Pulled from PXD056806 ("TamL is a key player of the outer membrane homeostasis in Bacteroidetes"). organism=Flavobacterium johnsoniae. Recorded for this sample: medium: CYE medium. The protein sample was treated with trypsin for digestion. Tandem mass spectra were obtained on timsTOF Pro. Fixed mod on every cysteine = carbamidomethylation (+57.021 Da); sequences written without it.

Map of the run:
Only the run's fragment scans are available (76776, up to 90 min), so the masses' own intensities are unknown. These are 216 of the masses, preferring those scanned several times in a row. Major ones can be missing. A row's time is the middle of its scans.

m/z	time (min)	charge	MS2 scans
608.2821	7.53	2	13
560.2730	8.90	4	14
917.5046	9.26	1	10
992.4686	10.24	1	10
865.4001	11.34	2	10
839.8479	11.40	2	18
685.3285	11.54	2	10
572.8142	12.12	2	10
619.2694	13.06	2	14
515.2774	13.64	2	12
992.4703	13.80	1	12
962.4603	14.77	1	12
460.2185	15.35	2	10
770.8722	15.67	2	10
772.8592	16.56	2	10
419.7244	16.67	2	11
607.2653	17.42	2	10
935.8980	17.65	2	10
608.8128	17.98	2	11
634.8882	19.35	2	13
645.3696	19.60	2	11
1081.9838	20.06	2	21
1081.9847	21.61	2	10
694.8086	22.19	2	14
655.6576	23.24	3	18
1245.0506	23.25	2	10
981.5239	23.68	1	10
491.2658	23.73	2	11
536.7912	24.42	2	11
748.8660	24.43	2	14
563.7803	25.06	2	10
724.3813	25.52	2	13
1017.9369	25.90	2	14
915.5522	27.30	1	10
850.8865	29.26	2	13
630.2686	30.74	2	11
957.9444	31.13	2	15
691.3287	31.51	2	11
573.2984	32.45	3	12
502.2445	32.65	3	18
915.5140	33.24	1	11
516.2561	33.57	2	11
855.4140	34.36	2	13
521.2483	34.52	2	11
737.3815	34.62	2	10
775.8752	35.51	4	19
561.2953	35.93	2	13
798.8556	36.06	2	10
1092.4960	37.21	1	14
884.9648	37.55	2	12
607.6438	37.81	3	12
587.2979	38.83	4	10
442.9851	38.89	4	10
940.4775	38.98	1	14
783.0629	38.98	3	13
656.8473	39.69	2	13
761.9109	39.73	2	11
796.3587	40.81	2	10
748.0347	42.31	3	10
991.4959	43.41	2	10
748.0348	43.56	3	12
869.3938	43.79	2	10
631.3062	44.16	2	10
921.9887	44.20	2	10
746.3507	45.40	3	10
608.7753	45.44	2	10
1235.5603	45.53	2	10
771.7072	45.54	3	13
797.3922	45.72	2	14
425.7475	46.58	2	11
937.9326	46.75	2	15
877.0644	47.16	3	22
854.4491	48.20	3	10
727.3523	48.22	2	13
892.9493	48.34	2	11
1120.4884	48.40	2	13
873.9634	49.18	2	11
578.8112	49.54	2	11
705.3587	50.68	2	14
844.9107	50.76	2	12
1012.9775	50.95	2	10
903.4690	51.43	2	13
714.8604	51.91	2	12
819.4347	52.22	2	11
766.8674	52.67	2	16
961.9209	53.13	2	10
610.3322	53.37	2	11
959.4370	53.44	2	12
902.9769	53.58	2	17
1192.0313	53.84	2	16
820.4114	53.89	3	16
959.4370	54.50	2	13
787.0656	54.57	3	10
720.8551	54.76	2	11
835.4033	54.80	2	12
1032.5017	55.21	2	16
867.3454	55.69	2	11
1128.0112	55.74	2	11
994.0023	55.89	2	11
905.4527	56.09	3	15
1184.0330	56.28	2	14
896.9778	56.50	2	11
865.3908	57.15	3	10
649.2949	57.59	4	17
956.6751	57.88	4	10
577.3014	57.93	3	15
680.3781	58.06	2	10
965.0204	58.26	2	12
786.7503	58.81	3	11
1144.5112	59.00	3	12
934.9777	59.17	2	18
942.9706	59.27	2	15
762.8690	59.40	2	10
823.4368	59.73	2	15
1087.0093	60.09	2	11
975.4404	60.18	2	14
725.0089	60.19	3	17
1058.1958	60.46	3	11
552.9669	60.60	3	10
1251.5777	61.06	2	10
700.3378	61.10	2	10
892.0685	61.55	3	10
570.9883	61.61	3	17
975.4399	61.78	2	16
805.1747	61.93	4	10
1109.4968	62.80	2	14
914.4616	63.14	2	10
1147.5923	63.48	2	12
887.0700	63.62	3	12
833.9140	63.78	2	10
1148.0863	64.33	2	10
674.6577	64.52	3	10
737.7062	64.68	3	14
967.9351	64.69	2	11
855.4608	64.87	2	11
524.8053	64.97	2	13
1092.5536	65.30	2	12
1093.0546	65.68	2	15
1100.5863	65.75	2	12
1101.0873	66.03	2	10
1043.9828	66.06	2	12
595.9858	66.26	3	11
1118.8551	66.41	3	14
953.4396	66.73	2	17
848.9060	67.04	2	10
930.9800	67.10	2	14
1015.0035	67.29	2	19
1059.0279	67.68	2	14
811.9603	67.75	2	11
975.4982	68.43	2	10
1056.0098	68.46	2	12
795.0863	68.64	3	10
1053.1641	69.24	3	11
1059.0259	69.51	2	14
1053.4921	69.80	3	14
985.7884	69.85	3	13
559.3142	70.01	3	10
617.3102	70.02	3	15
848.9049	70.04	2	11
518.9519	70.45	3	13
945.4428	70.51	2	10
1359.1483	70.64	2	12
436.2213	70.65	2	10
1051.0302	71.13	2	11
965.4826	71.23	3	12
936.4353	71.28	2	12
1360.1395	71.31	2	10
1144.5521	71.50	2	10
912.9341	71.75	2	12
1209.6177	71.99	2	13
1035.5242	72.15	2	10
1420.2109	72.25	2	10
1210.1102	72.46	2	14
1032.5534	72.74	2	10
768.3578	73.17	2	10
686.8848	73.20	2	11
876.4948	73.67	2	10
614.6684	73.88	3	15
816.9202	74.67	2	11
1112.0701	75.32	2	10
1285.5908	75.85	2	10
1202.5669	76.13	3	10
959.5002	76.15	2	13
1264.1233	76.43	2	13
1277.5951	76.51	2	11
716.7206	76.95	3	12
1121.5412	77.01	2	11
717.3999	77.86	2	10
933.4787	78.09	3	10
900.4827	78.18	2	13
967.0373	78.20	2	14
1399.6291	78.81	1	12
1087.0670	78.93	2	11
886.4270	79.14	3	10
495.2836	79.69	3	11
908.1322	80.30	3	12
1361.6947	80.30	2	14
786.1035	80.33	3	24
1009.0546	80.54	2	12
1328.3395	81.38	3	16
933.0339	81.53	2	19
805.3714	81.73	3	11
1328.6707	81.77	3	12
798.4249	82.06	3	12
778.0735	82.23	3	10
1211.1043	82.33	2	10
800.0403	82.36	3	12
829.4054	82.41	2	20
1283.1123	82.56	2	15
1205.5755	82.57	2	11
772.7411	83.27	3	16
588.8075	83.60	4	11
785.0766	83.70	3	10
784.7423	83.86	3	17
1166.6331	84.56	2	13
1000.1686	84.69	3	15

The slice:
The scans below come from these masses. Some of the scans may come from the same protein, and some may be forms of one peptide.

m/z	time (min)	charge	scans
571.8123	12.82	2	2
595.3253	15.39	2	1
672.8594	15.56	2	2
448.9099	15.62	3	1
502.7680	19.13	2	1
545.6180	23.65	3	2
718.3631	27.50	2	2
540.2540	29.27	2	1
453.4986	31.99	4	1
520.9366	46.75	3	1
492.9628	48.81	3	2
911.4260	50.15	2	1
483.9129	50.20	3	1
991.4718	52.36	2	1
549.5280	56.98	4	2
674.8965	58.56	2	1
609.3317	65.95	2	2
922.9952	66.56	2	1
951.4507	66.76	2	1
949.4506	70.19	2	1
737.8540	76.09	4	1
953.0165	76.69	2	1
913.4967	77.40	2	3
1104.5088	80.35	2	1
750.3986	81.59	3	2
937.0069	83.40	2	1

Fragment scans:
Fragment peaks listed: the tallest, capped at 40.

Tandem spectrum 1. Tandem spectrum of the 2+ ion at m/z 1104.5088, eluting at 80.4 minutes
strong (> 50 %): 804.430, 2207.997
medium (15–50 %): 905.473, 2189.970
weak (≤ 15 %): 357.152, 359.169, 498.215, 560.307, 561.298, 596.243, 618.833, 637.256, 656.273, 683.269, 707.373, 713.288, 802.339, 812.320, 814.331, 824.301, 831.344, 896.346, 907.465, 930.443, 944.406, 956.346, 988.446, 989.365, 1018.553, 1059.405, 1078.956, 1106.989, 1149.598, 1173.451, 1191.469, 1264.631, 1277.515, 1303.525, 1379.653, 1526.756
Leading candidate: AYDEGFFNDMITPFNGLEK
Probability correct: 90%
From: 3-ketoacyl-CoA thiolase (Fjoh_3321, A5FEN3)
Fragment ions:
y5+ 560.307
y6+ 707.373
y7+ 804.430
y8+ 905.473
y9+ 1018.553
y10+ 1149.598
y11+ 1264.631
b6+ 683.269
b9+ 1059.405
b11+ 1303.525
b7-H2O+ 812.320
prec+ 2207.997
PFN internal 359.169

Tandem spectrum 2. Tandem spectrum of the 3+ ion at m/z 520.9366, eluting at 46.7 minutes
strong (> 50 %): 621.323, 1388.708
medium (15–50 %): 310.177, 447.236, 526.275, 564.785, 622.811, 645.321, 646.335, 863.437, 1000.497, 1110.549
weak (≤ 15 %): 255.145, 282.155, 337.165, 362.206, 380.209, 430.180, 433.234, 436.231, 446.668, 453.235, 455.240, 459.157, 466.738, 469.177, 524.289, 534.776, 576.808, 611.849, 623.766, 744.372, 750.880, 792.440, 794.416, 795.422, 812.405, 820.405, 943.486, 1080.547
Leading candidate: ATFLGAHAFPTHYK
Probability correct: 99%
From: Imidazolonepropionase (hutI, A5FB49)
Fragment ions:
y2+ 310.177
y3+ 447.236
y7+ 863.437
y8+ 1000.497
y10++ 564.785
y11++ 621.323
y12+ 1388.708
y10-H2O+ 1110.549
TFL internal 362.206

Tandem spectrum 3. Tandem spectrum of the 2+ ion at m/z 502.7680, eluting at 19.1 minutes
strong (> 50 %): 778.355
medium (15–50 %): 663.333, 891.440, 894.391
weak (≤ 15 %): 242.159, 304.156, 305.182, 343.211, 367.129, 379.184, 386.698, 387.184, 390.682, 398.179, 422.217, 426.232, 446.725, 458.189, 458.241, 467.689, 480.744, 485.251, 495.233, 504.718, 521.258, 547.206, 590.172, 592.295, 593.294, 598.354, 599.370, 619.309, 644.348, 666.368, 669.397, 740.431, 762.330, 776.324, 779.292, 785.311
Leading candidate: LLDAASEASK
Probability correct: 99%
From: Adenylosuccinate synthetase (purA, A5FHR3)
Fragment ions:
y3+ 305.182
y5+ 521.258
y6+ 592.295
y7+ 663.333
y8+ 778.355
y9+ 891.440

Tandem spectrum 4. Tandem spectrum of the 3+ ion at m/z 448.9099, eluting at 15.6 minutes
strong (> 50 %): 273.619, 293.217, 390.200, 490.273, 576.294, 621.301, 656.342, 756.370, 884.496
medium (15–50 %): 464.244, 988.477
Leading candidate: ALKDNNISVNEK
Probability correct: 90%
From: Transcriptional regulator, LacI family (Fjoh_1615, A5FJH4)
Fragment ions:
y3+ 390.200
y5+ 576.294
b6+ 656.342

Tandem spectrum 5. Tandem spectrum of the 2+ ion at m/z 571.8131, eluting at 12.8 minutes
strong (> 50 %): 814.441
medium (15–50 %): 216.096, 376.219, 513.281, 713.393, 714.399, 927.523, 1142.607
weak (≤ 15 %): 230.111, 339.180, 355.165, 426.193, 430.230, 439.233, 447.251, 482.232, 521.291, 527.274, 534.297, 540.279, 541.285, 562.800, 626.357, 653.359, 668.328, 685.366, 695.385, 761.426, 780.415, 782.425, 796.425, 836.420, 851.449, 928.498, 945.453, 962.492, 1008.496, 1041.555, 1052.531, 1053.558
Leading candidate: TNITSIHTQK
Probability correct: 99%
From: Glycine/D-amino acid oxidase (SAMN05444388_10774, A0A1M5QL45)
Fragment ions:
y3+ 376.219
y4+ 513.281
y5+ 626.357
y6+ 713.393
y7+ 814.441
y8+ 927.523
y9+ 1041.555
y9++ 521.291
b2+ 216.096
b4+ 430.230
y6-H2O+ 695.385
y7-H2O+ 796.425
prec-H2O++ 562.800
prec+ 1142.607
TQ internal 230.111

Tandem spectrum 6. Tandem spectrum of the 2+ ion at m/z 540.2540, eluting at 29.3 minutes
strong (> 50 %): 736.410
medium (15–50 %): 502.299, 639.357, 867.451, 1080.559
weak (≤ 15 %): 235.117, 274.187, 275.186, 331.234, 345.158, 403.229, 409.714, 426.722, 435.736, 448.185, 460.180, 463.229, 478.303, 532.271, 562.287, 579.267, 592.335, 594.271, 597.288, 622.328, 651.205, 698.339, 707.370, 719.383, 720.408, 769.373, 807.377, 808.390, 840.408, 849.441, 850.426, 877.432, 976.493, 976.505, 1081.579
Leading candidate: EDQDNFALK
Probability correct: 90%
From: 3-ketoacyl-CoA thiolase (Fjoh_3321, A5FEN3)
Fragment ions:
y3+ 331.234
y4+ 478.303
y5+ 592.335
y6+ 707.370

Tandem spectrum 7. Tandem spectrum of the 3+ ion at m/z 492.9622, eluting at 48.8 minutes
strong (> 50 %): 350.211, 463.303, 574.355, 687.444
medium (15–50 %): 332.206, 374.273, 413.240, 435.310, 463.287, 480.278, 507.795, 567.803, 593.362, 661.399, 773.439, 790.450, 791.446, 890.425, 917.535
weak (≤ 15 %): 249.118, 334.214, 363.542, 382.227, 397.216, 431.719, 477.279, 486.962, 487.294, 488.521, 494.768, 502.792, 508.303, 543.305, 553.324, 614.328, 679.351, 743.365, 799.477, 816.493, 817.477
Leading candidate: HVLIPTEIAEVKK
Probability correct: 99%
From: Hypothetical lipoprotein (Fjoh_0820, A5FLS2)
Fragment ions:
y3+ 374.273
y5+ 574.355
y6+ 687.444
y7+ 816.493
y8+ 917.535
y9++ 507.795
b4+ 463.303
b6+ 661.399
b7+ 790.450
b3-H2O+ 332.206
b10-H2O++ 543.305
a4+ 435.310
prec-H2O+++ 486.962
prec-NH3+++ 487.294
IAEV internal 413.240

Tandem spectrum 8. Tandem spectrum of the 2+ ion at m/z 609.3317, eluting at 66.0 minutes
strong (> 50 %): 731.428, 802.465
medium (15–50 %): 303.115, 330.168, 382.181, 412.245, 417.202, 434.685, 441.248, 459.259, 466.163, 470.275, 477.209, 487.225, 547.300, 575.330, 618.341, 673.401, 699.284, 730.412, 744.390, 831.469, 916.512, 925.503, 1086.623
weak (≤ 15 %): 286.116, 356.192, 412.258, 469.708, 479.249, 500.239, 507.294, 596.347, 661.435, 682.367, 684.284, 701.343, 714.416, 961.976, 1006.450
Leading candidate: MGLNAIAAIESK
Probability correct: 99%
From: Glycine/D-amino acid oxidase (SAMN05444388_10774, A0A1M5QL45)
Fragment ions:
y5+ 547.300
y6+ 618.341
y7+ 731.428
y8+ 802.465
y9+ 916.512
y11+ 1086.623
b5+ 487.225
y7-NH3+ 714.416
GLNA internal 356.192

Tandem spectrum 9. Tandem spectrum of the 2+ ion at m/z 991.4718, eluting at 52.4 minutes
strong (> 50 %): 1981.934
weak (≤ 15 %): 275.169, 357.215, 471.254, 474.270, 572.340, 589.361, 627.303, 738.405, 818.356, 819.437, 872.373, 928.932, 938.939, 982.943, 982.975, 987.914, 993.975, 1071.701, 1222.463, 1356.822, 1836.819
Leading candidate: KLDFIDSEEYMHQAQK
Probability correct: 90%
From: Adenylosuccinate synthetase (purA, A5FHR3)
Fragment ions:
y2+ 275.169
y4+ 474.270
b3+ 357.215
b7+ 819.437
y15-NH3+ 1836.819
prec-NH3++ 982.943
prec+ 1981.934

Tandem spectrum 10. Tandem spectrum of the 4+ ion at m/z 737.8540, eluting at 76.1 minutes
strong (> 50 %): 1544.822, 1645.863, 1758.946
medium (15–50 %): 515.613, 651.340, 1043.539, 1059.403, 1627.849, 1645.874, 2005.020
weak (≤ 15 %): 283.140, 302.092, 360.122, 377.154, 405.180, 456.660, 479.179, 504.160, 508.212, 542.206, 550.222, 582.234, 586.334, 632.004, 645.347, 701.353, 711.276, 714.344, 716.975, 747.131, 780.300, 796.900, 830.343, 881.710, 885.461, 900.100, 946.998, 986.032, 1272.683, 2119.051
Against scan 1, this peptide measures about 740.38 Da heavier. Shared peaks include scan 1's b9+. Moved by the same mass: that scan's y7+ to 1544.822 (y13+ here), y8+ to 1645.863 (y14+ here), y9+ to 1758.946 (y15+ here), y11+ to 2005.020 (y17+ here).
Leading candidate: AYDEGFFNDMITPFNGLEKDNNLRK
Probability correct: 90%
From: 3-ketoacyl-CoA thiolase (Fjoh_3321, A5FEN3)
Fragment ions:
y13+ 1544.822
y13+++ 515.613
y14+ 1645.863
y15+ 1758.946
y17+ 2005.020
y18+ 2119.051
b4+ 479.179
b7+ 830.343
b9+ 1059.403
y14-H2O+ 1627.849

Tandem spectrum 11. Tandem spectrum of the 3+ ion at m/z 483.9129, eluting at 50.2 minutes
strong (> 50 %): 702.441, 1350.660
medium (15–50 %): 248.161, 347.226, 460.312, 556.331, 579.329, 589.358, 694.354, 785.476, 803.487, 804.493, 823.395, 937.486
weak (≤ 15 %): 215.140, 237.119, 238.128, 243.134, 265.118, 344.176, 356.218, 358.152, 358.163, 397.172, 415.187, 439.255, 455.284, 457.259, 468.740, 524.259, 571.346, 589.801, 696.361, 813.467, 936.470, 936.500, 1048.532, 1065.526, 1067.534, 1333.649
Leading candidate: VGDIELEDFKER
Probability correct: 99%
From: Adenylosuccinate synthetase (purA, A5FHR3)
Fragment ions:
y4+ 579.329
y5+ 694.354
y6+ 823.395
y7+ 936.470
y7++ 468.740
y8+ 1065.526
y9++ 589.801
y11+ 1350.660
y8-H2O++ 524.259
y11-NH3+ 1333.649
IEL internal 356.218
DIE internal 358.163
Likely also present: YTLEIVTK, charge 2, m/z 483.78; its peaks: y2+ 248.161, b2+ 265.118, y4+ 460.312, y5+ 589.358, y6+ 702.441, y7+ 803.487

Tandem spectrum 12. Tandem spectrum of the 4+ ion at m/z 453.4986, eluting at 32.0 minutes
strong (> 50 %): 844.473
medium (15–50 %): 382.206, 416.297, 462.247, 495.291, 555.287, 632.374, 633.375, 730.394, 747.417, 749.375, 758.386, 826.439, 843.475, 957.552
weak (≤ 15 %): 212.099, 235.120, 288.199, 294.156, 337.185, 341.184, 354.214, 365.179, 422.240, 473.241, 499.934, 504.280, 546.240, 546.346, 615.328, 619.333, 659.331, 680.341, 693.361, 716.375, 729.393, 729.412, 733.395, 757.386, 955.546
Leading candidate: no reliable match

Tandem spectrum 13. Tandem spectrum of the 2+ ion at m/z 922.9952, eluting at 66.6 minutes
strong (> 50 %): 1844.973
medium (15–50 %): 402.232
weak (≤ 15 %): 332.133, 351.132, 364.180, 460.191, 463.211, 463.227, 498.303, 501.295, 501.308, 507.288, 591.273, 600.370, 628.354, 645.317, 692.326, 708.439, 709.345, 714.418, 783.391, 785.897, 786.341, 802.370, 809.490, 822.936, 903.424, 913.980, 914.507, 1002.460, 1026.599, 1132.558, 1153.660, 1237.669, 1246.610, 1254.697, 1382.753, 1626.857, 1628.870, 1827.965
Leading candidate: LSFDGATQTPINVVGKPT
Probability correct: 99%
From: Hypothetical lipoprotein (Fjoh_0820, A5FLS2)
Fragment ions:
y4+ 402.232
y5+ 501.308
y6+ 600.370
y7+ 714.418
y11+ 1153.660
y12+ 1254.697
y14+ 1382.753
y16++ 822.936
b4+ 463.211
b6+ 591.273
b7+ 692.326
b16+ 1628.870
y8-H2O+ 809.490
y12-NH3+ 1237.669
y16-H2O+ 1626.857
b8-H2O+ 802.370
b9-H2O+ 903.424
prec-H2O++ 913.980
prec+ 1844.973

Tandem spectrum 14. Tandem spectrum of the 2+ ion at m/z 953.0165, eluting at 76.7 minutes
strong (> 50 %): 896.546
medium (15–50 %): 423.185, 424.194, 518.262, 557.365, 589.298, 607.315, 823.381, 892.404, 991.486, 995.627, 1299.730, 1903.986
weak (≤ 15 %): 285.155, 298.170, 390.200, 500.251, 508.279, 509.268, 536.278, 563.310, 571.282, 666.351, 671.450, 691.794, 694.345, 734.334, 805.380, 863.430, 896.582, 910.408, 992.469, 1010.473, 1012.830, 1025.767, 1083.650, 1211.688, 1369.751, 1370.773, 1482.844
Leading candidate: STYALASESVPELPSILK
Probability correct: 90%
From: Glycine/D-amino acid oxidase (SAMN05444388_10774, A0A1M5QL45)
Fragment ions:
y5+ 557.365
y8+ 896.546
y9+ 995.627
y11+ 1211.688
y13+ 1369.751
y14+ 1482.844
b4+ 423.185
b5+ 536.278
b6+ 607.315
b7+ 694.345
b8+ 823.381
b9+ 910.408
b5-H2O+ 518.262
b6-H2O+ 589.298
b8-H2O+ 805.380
b9-H2O+ 892.404
b10-H2O+ 991.486
a5+ 508.279
a7+ 666.351

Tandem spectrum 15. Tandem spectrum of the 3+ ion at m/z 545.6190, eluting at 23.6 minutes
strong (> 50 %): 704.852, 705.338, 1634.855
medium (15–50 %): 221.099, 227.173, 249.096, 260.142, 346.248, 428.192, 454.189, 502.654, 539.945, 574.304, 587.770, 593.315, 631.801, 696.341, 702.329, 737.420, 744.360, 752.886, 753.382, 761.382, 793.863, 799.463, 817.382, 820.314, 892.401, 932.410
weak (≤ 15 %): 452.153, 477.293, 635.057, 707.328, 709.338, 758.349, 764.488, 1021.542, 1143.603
Leading candidate: IILRTDSEDDMKAK
Probability correct: 90%
From: Transcriptional regulator, LacI family (Fjoh_1615, A5FJH4)
Fragment ions:
y3+ 346.248
y4+ 477.293
y6+ 707.328
y12++ 704.852
y13++ 761.382
b2+ 227.173
b7+ 799.463
y5-H2O+ 574.304
y12-NH3++ 696.341
prec-NH3+++ 539.945

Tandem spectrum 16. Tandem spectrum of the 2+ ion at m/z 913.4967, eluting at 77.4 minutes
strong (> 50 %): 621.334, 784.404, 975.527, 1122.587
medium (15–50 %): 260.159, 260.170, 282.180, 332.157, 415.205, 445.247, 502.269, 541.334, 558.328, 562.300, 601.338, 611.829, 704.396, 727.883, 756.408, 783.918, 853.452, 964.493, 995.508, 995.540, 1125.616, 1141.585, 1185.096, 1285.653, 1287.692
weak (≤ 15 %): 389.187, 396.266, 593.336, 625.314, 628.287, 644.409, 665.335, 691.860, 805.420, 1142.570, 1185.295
Leading candidate: HVDLGVYPIQYPAIIQ
Probability correct: 90%
From: Hypothetical lipoprotein (Fjoh_0820, A5FLS2)
Fragment ions:
y2+ 260.159
y5+ 541.334
y6+ 704.396
b6+ 621.334
b7+ 784.404
b10+ 1122.587
b11+ 1285.653
b12++ 691.860
b14++ 783.918
y11-NH3+ 1287.692
a6+ 593.336
PAI internal 282.180
YPAI internal 445.247

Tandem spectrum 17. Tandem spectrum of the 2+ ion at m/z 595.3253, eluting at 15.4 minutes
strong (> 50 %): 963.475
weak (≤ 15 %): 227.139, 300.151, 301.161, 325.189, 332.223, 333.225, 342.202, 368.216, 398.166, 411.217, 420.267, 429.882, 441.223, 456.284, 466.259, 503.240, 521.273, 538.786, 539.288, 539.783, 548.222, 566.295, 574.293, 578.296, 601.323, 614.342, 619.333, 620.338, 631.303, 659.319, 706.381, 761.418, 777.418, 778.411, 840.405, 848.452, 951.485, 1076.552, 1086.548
Against scan 3, the neutral mass is about 185.11 Da heavier. Shifted by that mass: that scan's y5+ to 706.381 (y7+ here), y6+ to 777.418 (y8+ here), y7+ to 848.452 (y9+ here), y8+ to 963.475 (y10+ here), y9+ to 1076.552 (y11+ here).
Leading candidate: LLDAASEASKGK
Probability correct: 99%
From: Adenylosuccinate synthetase (purA, A5FHR3)
Fragment ions:
y3+ 332.223
y6+ 619.333
y7+ 706.381
y8+ 777.418
y9+ 848.452
y10+ 963.475
y11+ 1076.552
y11++ 538.786
b3+ 342.202
y6-H2O+ 601.323
b5-H2O+ 466.259
b9-H2O+ 840.405

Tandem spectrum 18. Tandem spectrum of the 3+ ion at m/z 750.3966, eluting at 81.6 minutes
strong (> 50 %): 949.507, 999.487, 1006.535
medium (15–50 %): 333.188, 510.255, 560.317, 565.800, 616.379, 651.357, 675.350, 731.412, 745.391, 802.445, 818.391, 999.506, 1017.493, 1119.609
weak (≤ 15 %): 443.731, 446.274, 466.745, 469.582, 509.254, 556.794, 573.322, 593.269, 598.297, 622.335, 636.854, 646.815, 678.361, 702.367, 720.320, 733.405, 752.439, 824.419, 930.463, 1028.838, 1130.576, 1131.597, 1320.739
Leading candidate: GYRVPEDISIIGFADGILASR
Probability correct: 90%
From: Transcriptional regulator, LacI family (Fjoh_1615, A5FJH4)
Fragment ions:
y3+ 333.188
y4+ 446.274
y6+ 616.379
y7+ 731.412
y8+ 802.445
y9+ 949.507
y10+ 1006.535
y11+ 1119.609
y11++ 560.317
b5+ 573.322
b6+ 702.367
b8+ 930.463
b9+ 1017.493
b9++ 509.254
b10+ 1130.576
b10++ 565.800
b11++ 622.335
y9-NH3++ 466.745
y13-H2O++ 651.357
b9-H2O+ 999.487
b10-H2O++ 556.794

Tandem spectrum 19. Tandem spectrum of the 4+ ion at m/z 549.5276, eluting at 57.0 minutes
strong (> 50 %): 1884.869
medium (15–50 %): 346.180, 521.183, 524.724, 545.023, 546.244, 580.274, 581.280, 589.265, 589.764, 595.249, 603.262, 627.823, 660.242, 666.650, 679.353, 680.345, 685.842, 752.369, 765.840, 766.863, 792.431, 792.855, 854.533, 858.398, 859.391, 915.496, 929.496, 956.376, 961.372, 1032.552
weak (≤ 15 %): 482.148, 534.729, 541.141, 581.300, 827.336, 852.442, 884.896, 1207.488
Leading candidate: VVLPAWCDSHTHIVYAGNR
Probability correct: 90%
From: Imidazolonepropionase (hutI, A5FB49)
Fragment ions:
y3+ 346.180
y5+ 580.274
y6+ 679.353
y7+ 792.431
y8+ 929.496
y11++ 627.823
y14++ 858.398
y15-H2O++ 884.896
prec-H2O++++ 545.023

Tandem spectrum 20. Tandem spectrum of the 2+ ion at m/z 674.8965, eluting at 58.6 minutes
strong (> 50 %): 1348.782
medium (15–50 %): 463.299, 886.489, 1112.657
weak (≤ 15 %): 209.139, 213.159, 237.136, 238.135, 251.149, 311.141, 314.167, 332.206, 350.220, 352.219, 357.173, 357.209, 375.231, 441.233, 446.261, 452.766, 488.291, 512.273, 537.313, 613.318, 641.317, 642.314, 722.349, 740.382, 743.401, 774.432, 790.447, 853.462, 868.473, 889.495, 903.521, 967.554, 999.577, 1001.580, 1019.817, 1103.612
Relative to scan 7, this peptide measures about 128.09 Da lighter. Recurring here: that scan's b4+ and b7+. Shifted by that mass: scan 7's y5+ to 446.261 (y4+ here).
Leading candidate: HVLIPTEIAEVK
Probability correct: 99%
From: Hypothetical lipoprotein (Fjoh_0820, A5FLS2)
Fragment ions:
y3+ 375.231
y4+ 446.261
y8+ 886.489
y9+ 999.577
y10+ 1112.657
b2+ 237.136
b3+ 350.220
b4+ 463.299
b7+ 790.447
b8+ 903.521
b10+ 1103.612
y3-H2O+ 357.209
y8-H2O+ 868.473
b3-H2O+ 332.206
a2+ 209.139
prec+ 1348.782
VL internal 213.159
IPTE internal 441.233
PTEIA internal 512.273
PTEIAE internal 641.317

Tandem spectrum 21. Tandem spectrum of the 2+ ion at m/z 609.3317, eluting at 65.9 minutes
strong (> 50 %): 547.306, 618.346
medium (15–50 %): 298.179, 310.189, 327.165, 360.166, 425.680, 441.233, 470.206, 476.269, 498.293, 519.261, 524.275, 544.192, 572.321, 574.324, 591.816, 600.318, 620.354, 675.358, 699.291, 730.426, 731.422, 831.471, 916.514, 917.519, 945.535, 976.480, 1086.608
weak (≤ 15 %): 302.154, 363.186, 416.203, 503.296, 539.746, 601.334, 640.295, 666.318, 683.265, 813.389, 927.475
Same precursor as scan 8 and at about the same time. Shared peaks include scan 8's y5+, y6+, y7+, y9+ and y11+.
Leading candidate: MGLNAIAAIESK
Probability correct: 99%
From: Glycine/D-amino acid oxidase (SAMN05444388_10774, A0A1M5QL45)
Fragment ions:
y3+ 363.186
y4+ 476.269
y5+ 547.306
y6+ 618.346
y7+ 731.422
y9+ 916.514
y11+ 1086.608
b3+ 302.154
b4+ 416.203
b6+ 600.318
b5-NH3+ 470.206
a6+ 572.321
y9+ M+1 917.519

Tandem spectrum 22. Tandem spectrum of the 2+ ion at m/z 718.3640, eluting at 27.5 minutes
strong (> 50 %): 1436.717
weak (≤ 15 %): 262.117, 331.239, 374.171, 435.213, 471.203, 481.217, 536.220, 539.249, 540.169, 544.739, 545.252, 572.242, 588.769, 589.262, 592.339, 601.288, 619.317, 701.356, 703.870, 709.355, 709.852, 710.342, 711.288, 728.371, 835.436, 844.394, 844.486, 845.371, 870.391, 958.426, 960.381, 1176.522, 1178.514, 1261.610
Leading candidate: ISREDQDNFALK
Probability correct: 90%
From: 3-ketoacyl-CoA thiolase (Fjoh_3321, A5FEN3)
Fragment ions:
y3+ 331.239
y5+ 592.339
y7+ 835.436
b5+ 601.288
b7+ 844.394
b8+ 958.426
b10+ 1176.522
b10++ 588.769
b8-NH3++ 471.203
b9-NH3++ 544.739
prec-H2O++ 709.355
prec-NH3++ 709.852

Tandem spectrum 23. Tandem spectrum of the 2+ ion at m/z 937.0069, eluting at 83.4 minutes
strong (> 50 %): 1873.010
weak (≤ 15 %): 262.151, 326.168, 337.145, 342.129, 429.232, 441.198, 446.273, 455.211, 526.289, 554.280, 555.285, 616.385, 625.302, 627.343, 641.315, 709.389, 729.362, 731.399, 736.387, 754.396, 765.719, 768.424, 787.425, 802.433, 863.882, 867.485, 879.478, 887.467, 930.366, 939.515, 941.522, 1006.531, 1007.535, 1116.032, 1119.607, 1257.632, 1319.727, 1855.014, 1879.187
Compared with scan 18, this peptide measures about 376.17 Da lighter. Recurring here: scan 18's y4+, y6+, y7+, y8+, y10+ and y11+. Shifted by that mass: scan 18's b9+ to 641.315 (b6+ here), b10+ to 754.396 (b7+ here).
Leading candidate: VPEDISIIGFADGILASR
Probability correct: 99%
From: Transcriptional regulator, LacI family (Fjoh_1615, A5FJH4)
Fragment ions:
y2+ 262.151
y4+ 446.273
y6+ 616.385
y7+ 731.399
y8+ 802.433
y10+ 1006.531
y11+ 1119.607
y13+ 1319.727
y17++ 887.467
b3+ 326.168
b4+ 441.198
b5+ 554.280
b6+ 641.315
b7+ 754.396
b8+ 867.485
b12+ 1257.632
b7-H2O+ 736.387
a5+ 526.289
prec+ 1873.010
PED internal 342.129
DISI internal 429.232
PEDI internal 455.211

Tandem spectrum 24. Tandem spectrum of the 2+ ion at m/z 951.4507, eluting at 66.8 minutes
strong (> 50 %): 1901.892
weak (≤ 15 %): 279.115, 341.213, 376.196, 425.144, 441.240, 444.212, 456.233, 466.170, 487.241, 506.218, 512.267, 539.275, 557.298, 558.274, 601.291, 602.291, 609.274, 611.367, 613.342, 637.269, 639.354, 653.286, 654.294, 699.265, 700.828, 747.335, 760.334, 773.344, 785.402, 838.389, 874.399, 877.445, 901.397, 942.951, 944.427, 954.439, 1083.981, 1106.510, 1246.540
Leading candidate: NIIDTVESDCGFEFKK
Probability correct: 90%
From: Glycine/D-amino acid oxidase (SAMN05444388_10774, A0A1M5QL45)
Fragment ions:
y10+ 1246.540
b3+ 341.213
b5+ 557.298
b7+ 785.402
b5-H2O+ 539.275
prec-NH3++ 942.951
prec+ 1901.892

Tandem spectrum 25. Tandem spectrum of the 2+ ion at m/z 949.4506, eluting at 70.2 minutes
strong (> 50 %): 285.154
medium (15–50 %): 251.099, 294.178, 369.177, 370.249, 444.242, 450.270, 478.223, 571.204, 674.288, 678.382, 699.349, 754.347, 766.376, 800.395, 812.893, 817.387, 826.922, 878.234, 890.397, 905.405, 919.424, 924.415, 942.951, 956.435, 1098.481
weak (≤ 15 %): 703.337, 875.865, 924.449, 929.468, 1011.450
Leading candidate: NAVIWDTSSPYYYYR
Probability correct: 90%
From: Glycine/D-amino acid oxidase (SAMN05444388_10774, A0A1M5QL45)
Fragment ions:
y6+ 924.415
y7+ 1011.450
y8+ 1098.481
b3+ 285.154
b6+ 699.349
b7+ 800.395
b9-H2O+ 956.435

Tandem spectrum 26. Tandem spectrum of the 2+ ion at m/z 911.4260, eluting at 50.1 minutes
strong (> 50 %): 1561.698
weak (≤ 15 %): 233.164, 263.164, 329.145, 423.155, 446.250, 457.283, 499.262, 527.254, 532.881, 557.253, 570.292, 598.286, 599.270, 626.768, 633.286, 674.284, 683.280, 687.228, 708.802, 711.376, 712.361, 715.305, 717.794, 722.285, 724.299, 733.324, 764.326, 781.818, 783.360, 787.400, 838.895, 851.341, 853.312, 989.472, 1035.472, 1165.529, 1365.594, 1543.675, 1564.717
Leading candidate: FIPVSNEALEDCHYK
Probability correct: 90%
From: GH3 auxin-responsive promoter (BKM63_09560, A0A1J7BTH4)
Fragment ions:
y5+ 722.285
y6+ 851.341
y8+ 1035.472
y11+ 1365.594
y11++ 683.280
y13+ 1561.698
b4+ 457.283
b7+ 787.400
y11-H2O++ 674.284
y12-NH3++ 724.299
y13-H2O+ 1543.675
a2+ 233.164
PVSNEA internal 598.286

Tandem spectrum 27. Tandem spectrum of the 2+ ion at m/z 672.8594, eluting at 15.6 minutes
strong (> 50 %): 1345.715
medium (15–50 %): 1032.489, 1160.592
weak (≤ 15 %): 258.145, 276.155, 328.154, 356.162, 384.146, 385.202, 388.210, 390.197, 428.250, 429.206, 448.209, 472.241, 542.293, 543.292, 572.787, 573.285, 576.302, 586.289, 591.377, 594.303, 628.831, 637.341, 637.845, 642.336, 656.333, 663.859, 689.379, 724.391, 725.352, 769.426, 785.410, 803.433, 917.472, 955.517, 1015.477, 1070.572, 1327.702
The same neutral mass as scan 4, at another charge and at about the same time. Shared peaks include scan 4's b6+, y3+ and y5+.
Leading candidate: ALKDNNISVNEK
Probability correct: 99%
From: Transcriptional regulator, LacI family (Fjoh_1615, A5FJH4)
Fragment ions:
y2+ 276.155
y3+ 390.197
y5+ 576.302
y6+ 689.379
y7+ 803.433
y8+ 917.472
y9+ 1032.489
y10+ 1160.592
y11++ 637.341
b4+ 428.250
b5+ 542.293
b6+ 656.333
b7+ 769.426
b9+ 955.517
y2-H2O+ 258.145
y4-NH3+ 472.241
y7-H2O+ 785.410
y9-NH3+ 1015.477
y11-NH3++ 628.831
prec-H2O++ 663.859
NNIS internal 429.206
y11++ M+1 637.845

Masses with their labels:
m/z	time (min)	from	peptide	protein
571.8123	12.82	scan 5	TNITSIHTQK	Glycine/D-amino acid oxidase (A0A1M5QL45)
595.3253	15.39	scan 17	LLDAASEASKGK	purA
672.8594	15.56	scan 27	ALKDNNISVNEK	Transcriptional regulator, LacI family (A5FJH4)
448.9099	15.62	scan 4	ALKDNNISVNEK	Transcriptional regulator, LacI family (A5FJH4)
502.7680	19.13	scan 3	LLDAASEASK	purA
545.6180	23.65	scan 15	IILRTDSEDDMKAK	Transcriptional regulator, LacI family (A5FJH4)
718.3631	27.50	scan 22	ISREDQDNFALK	3-ketoacyl-CoA thiolase (A5FEN3)
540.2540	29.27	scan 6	EDQDNFALK	3-ketoacyl-CoA thiolase (A5FEN3)
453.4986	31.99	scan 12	unassigned	-
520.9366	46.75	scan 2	ATFLGAHAFPTHYK	hutI
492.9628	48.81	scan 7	HVLIPTEIAEVKK	Hypothetical lipoprotein (A5FLS2)
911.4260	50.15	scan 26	FIPVSNEALEDCHYK	GH3 auxin-responsive promoter (A0A1J7BTH4)
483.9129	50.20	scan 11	VGDIELEDFKER	purA
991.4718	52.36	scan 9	KLDFIDSEEYMHQAQK	purA
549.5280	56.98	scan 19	VVLPAWCDSHTHIVYAGNR	hutI
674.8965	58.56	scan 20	HVLIPTEIAEVK	Hypothetical lipoprotein (A5FLS2)
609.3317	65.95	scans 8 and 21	MGLNAIAAIESK	Glycine/D-amino acid oxidase (A0A1M5QL45)
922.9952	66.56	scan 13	LSFDGATQTPINVVGKPT	Hypothetical lipoprotein (A5FLS2)
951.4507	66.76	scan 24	NIIDTVESDCGFEFKK	Glycine/D-amino acid oxidase (A0A1M5QL45)
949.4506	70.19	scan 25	NAVIWDTSSPYYYYR	Glycine/D-amino acid oxidase (A0A1M5QL45)
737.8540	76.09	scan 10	AYDEGFFNDMITPFNGLEKDNNLRK	3-ketoacyl-CoA thiolase (A5FEN3)
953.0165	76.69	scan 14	STYALASESVPELPSILK	Glycine/D-amino acid oxidase (A0A1M5QL45)
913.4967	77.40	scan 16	HVDLGVYPIQYPAIIQ	Hypothetical lipoprotein (A5FLS2)
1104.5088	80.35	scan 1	AYDEGFFNDMITPFNGLEK	3-ketoacyl-CoA thiolase (A5FEN3)
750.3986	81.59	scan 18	GYRVPEDISIIGFADGILASR	Transcriptional regulator, LacI family (A5FJH4)
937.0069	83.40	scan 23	VPEDISIIGFADGILASR	Transcriptional regulator, LacI family (A5FJH4)

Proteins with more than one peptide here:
- Scans 1, 6, 10 and 22: 4 peptides of 3-ketoacyl-CoA thiolase (Fjoh_3321, A5FEN3). These scans cover residues 192-203 and 211-235 of its 426 residues.
- Scans 2 and 19: 2 peptides of Imidazolonepropionase (hutI, A5FB49). These scans cover residues 69-87 and 177-190 of its 411 residues.
- Scans 3, 9, 11 and 17: 4 peptides of Adenylosuccinate synthetase (purA, A5FHR3). These scans cover residues 112-123, 148-159 and 198-213 of its 423 residues.
- Scans 4, 15, 18, 23 and 27: 4 peptides of Transcriptional regulator, LacI family (Fjoh_1615, A5FJH4). These scans cover residues 209-234 and 265-285 of its 341 residues.
- Scans 5, 8, 14, 21, 24 and 25: 5 peptides of Glycine/D-amino acid oxidase (SAMN05444388_10774, A0A1M5QL45). These scans cover residues 110-125, 164-175, 204-213 and 252-284 of its 399 residues.
- Scans 7, 13, 16 and 20: 4 peptides of Hypothetical lipoprotein (Fjoh_0820, A5FLS2). These scans cover residues 108-125, 412-424 and 509-524 of its 524 residues.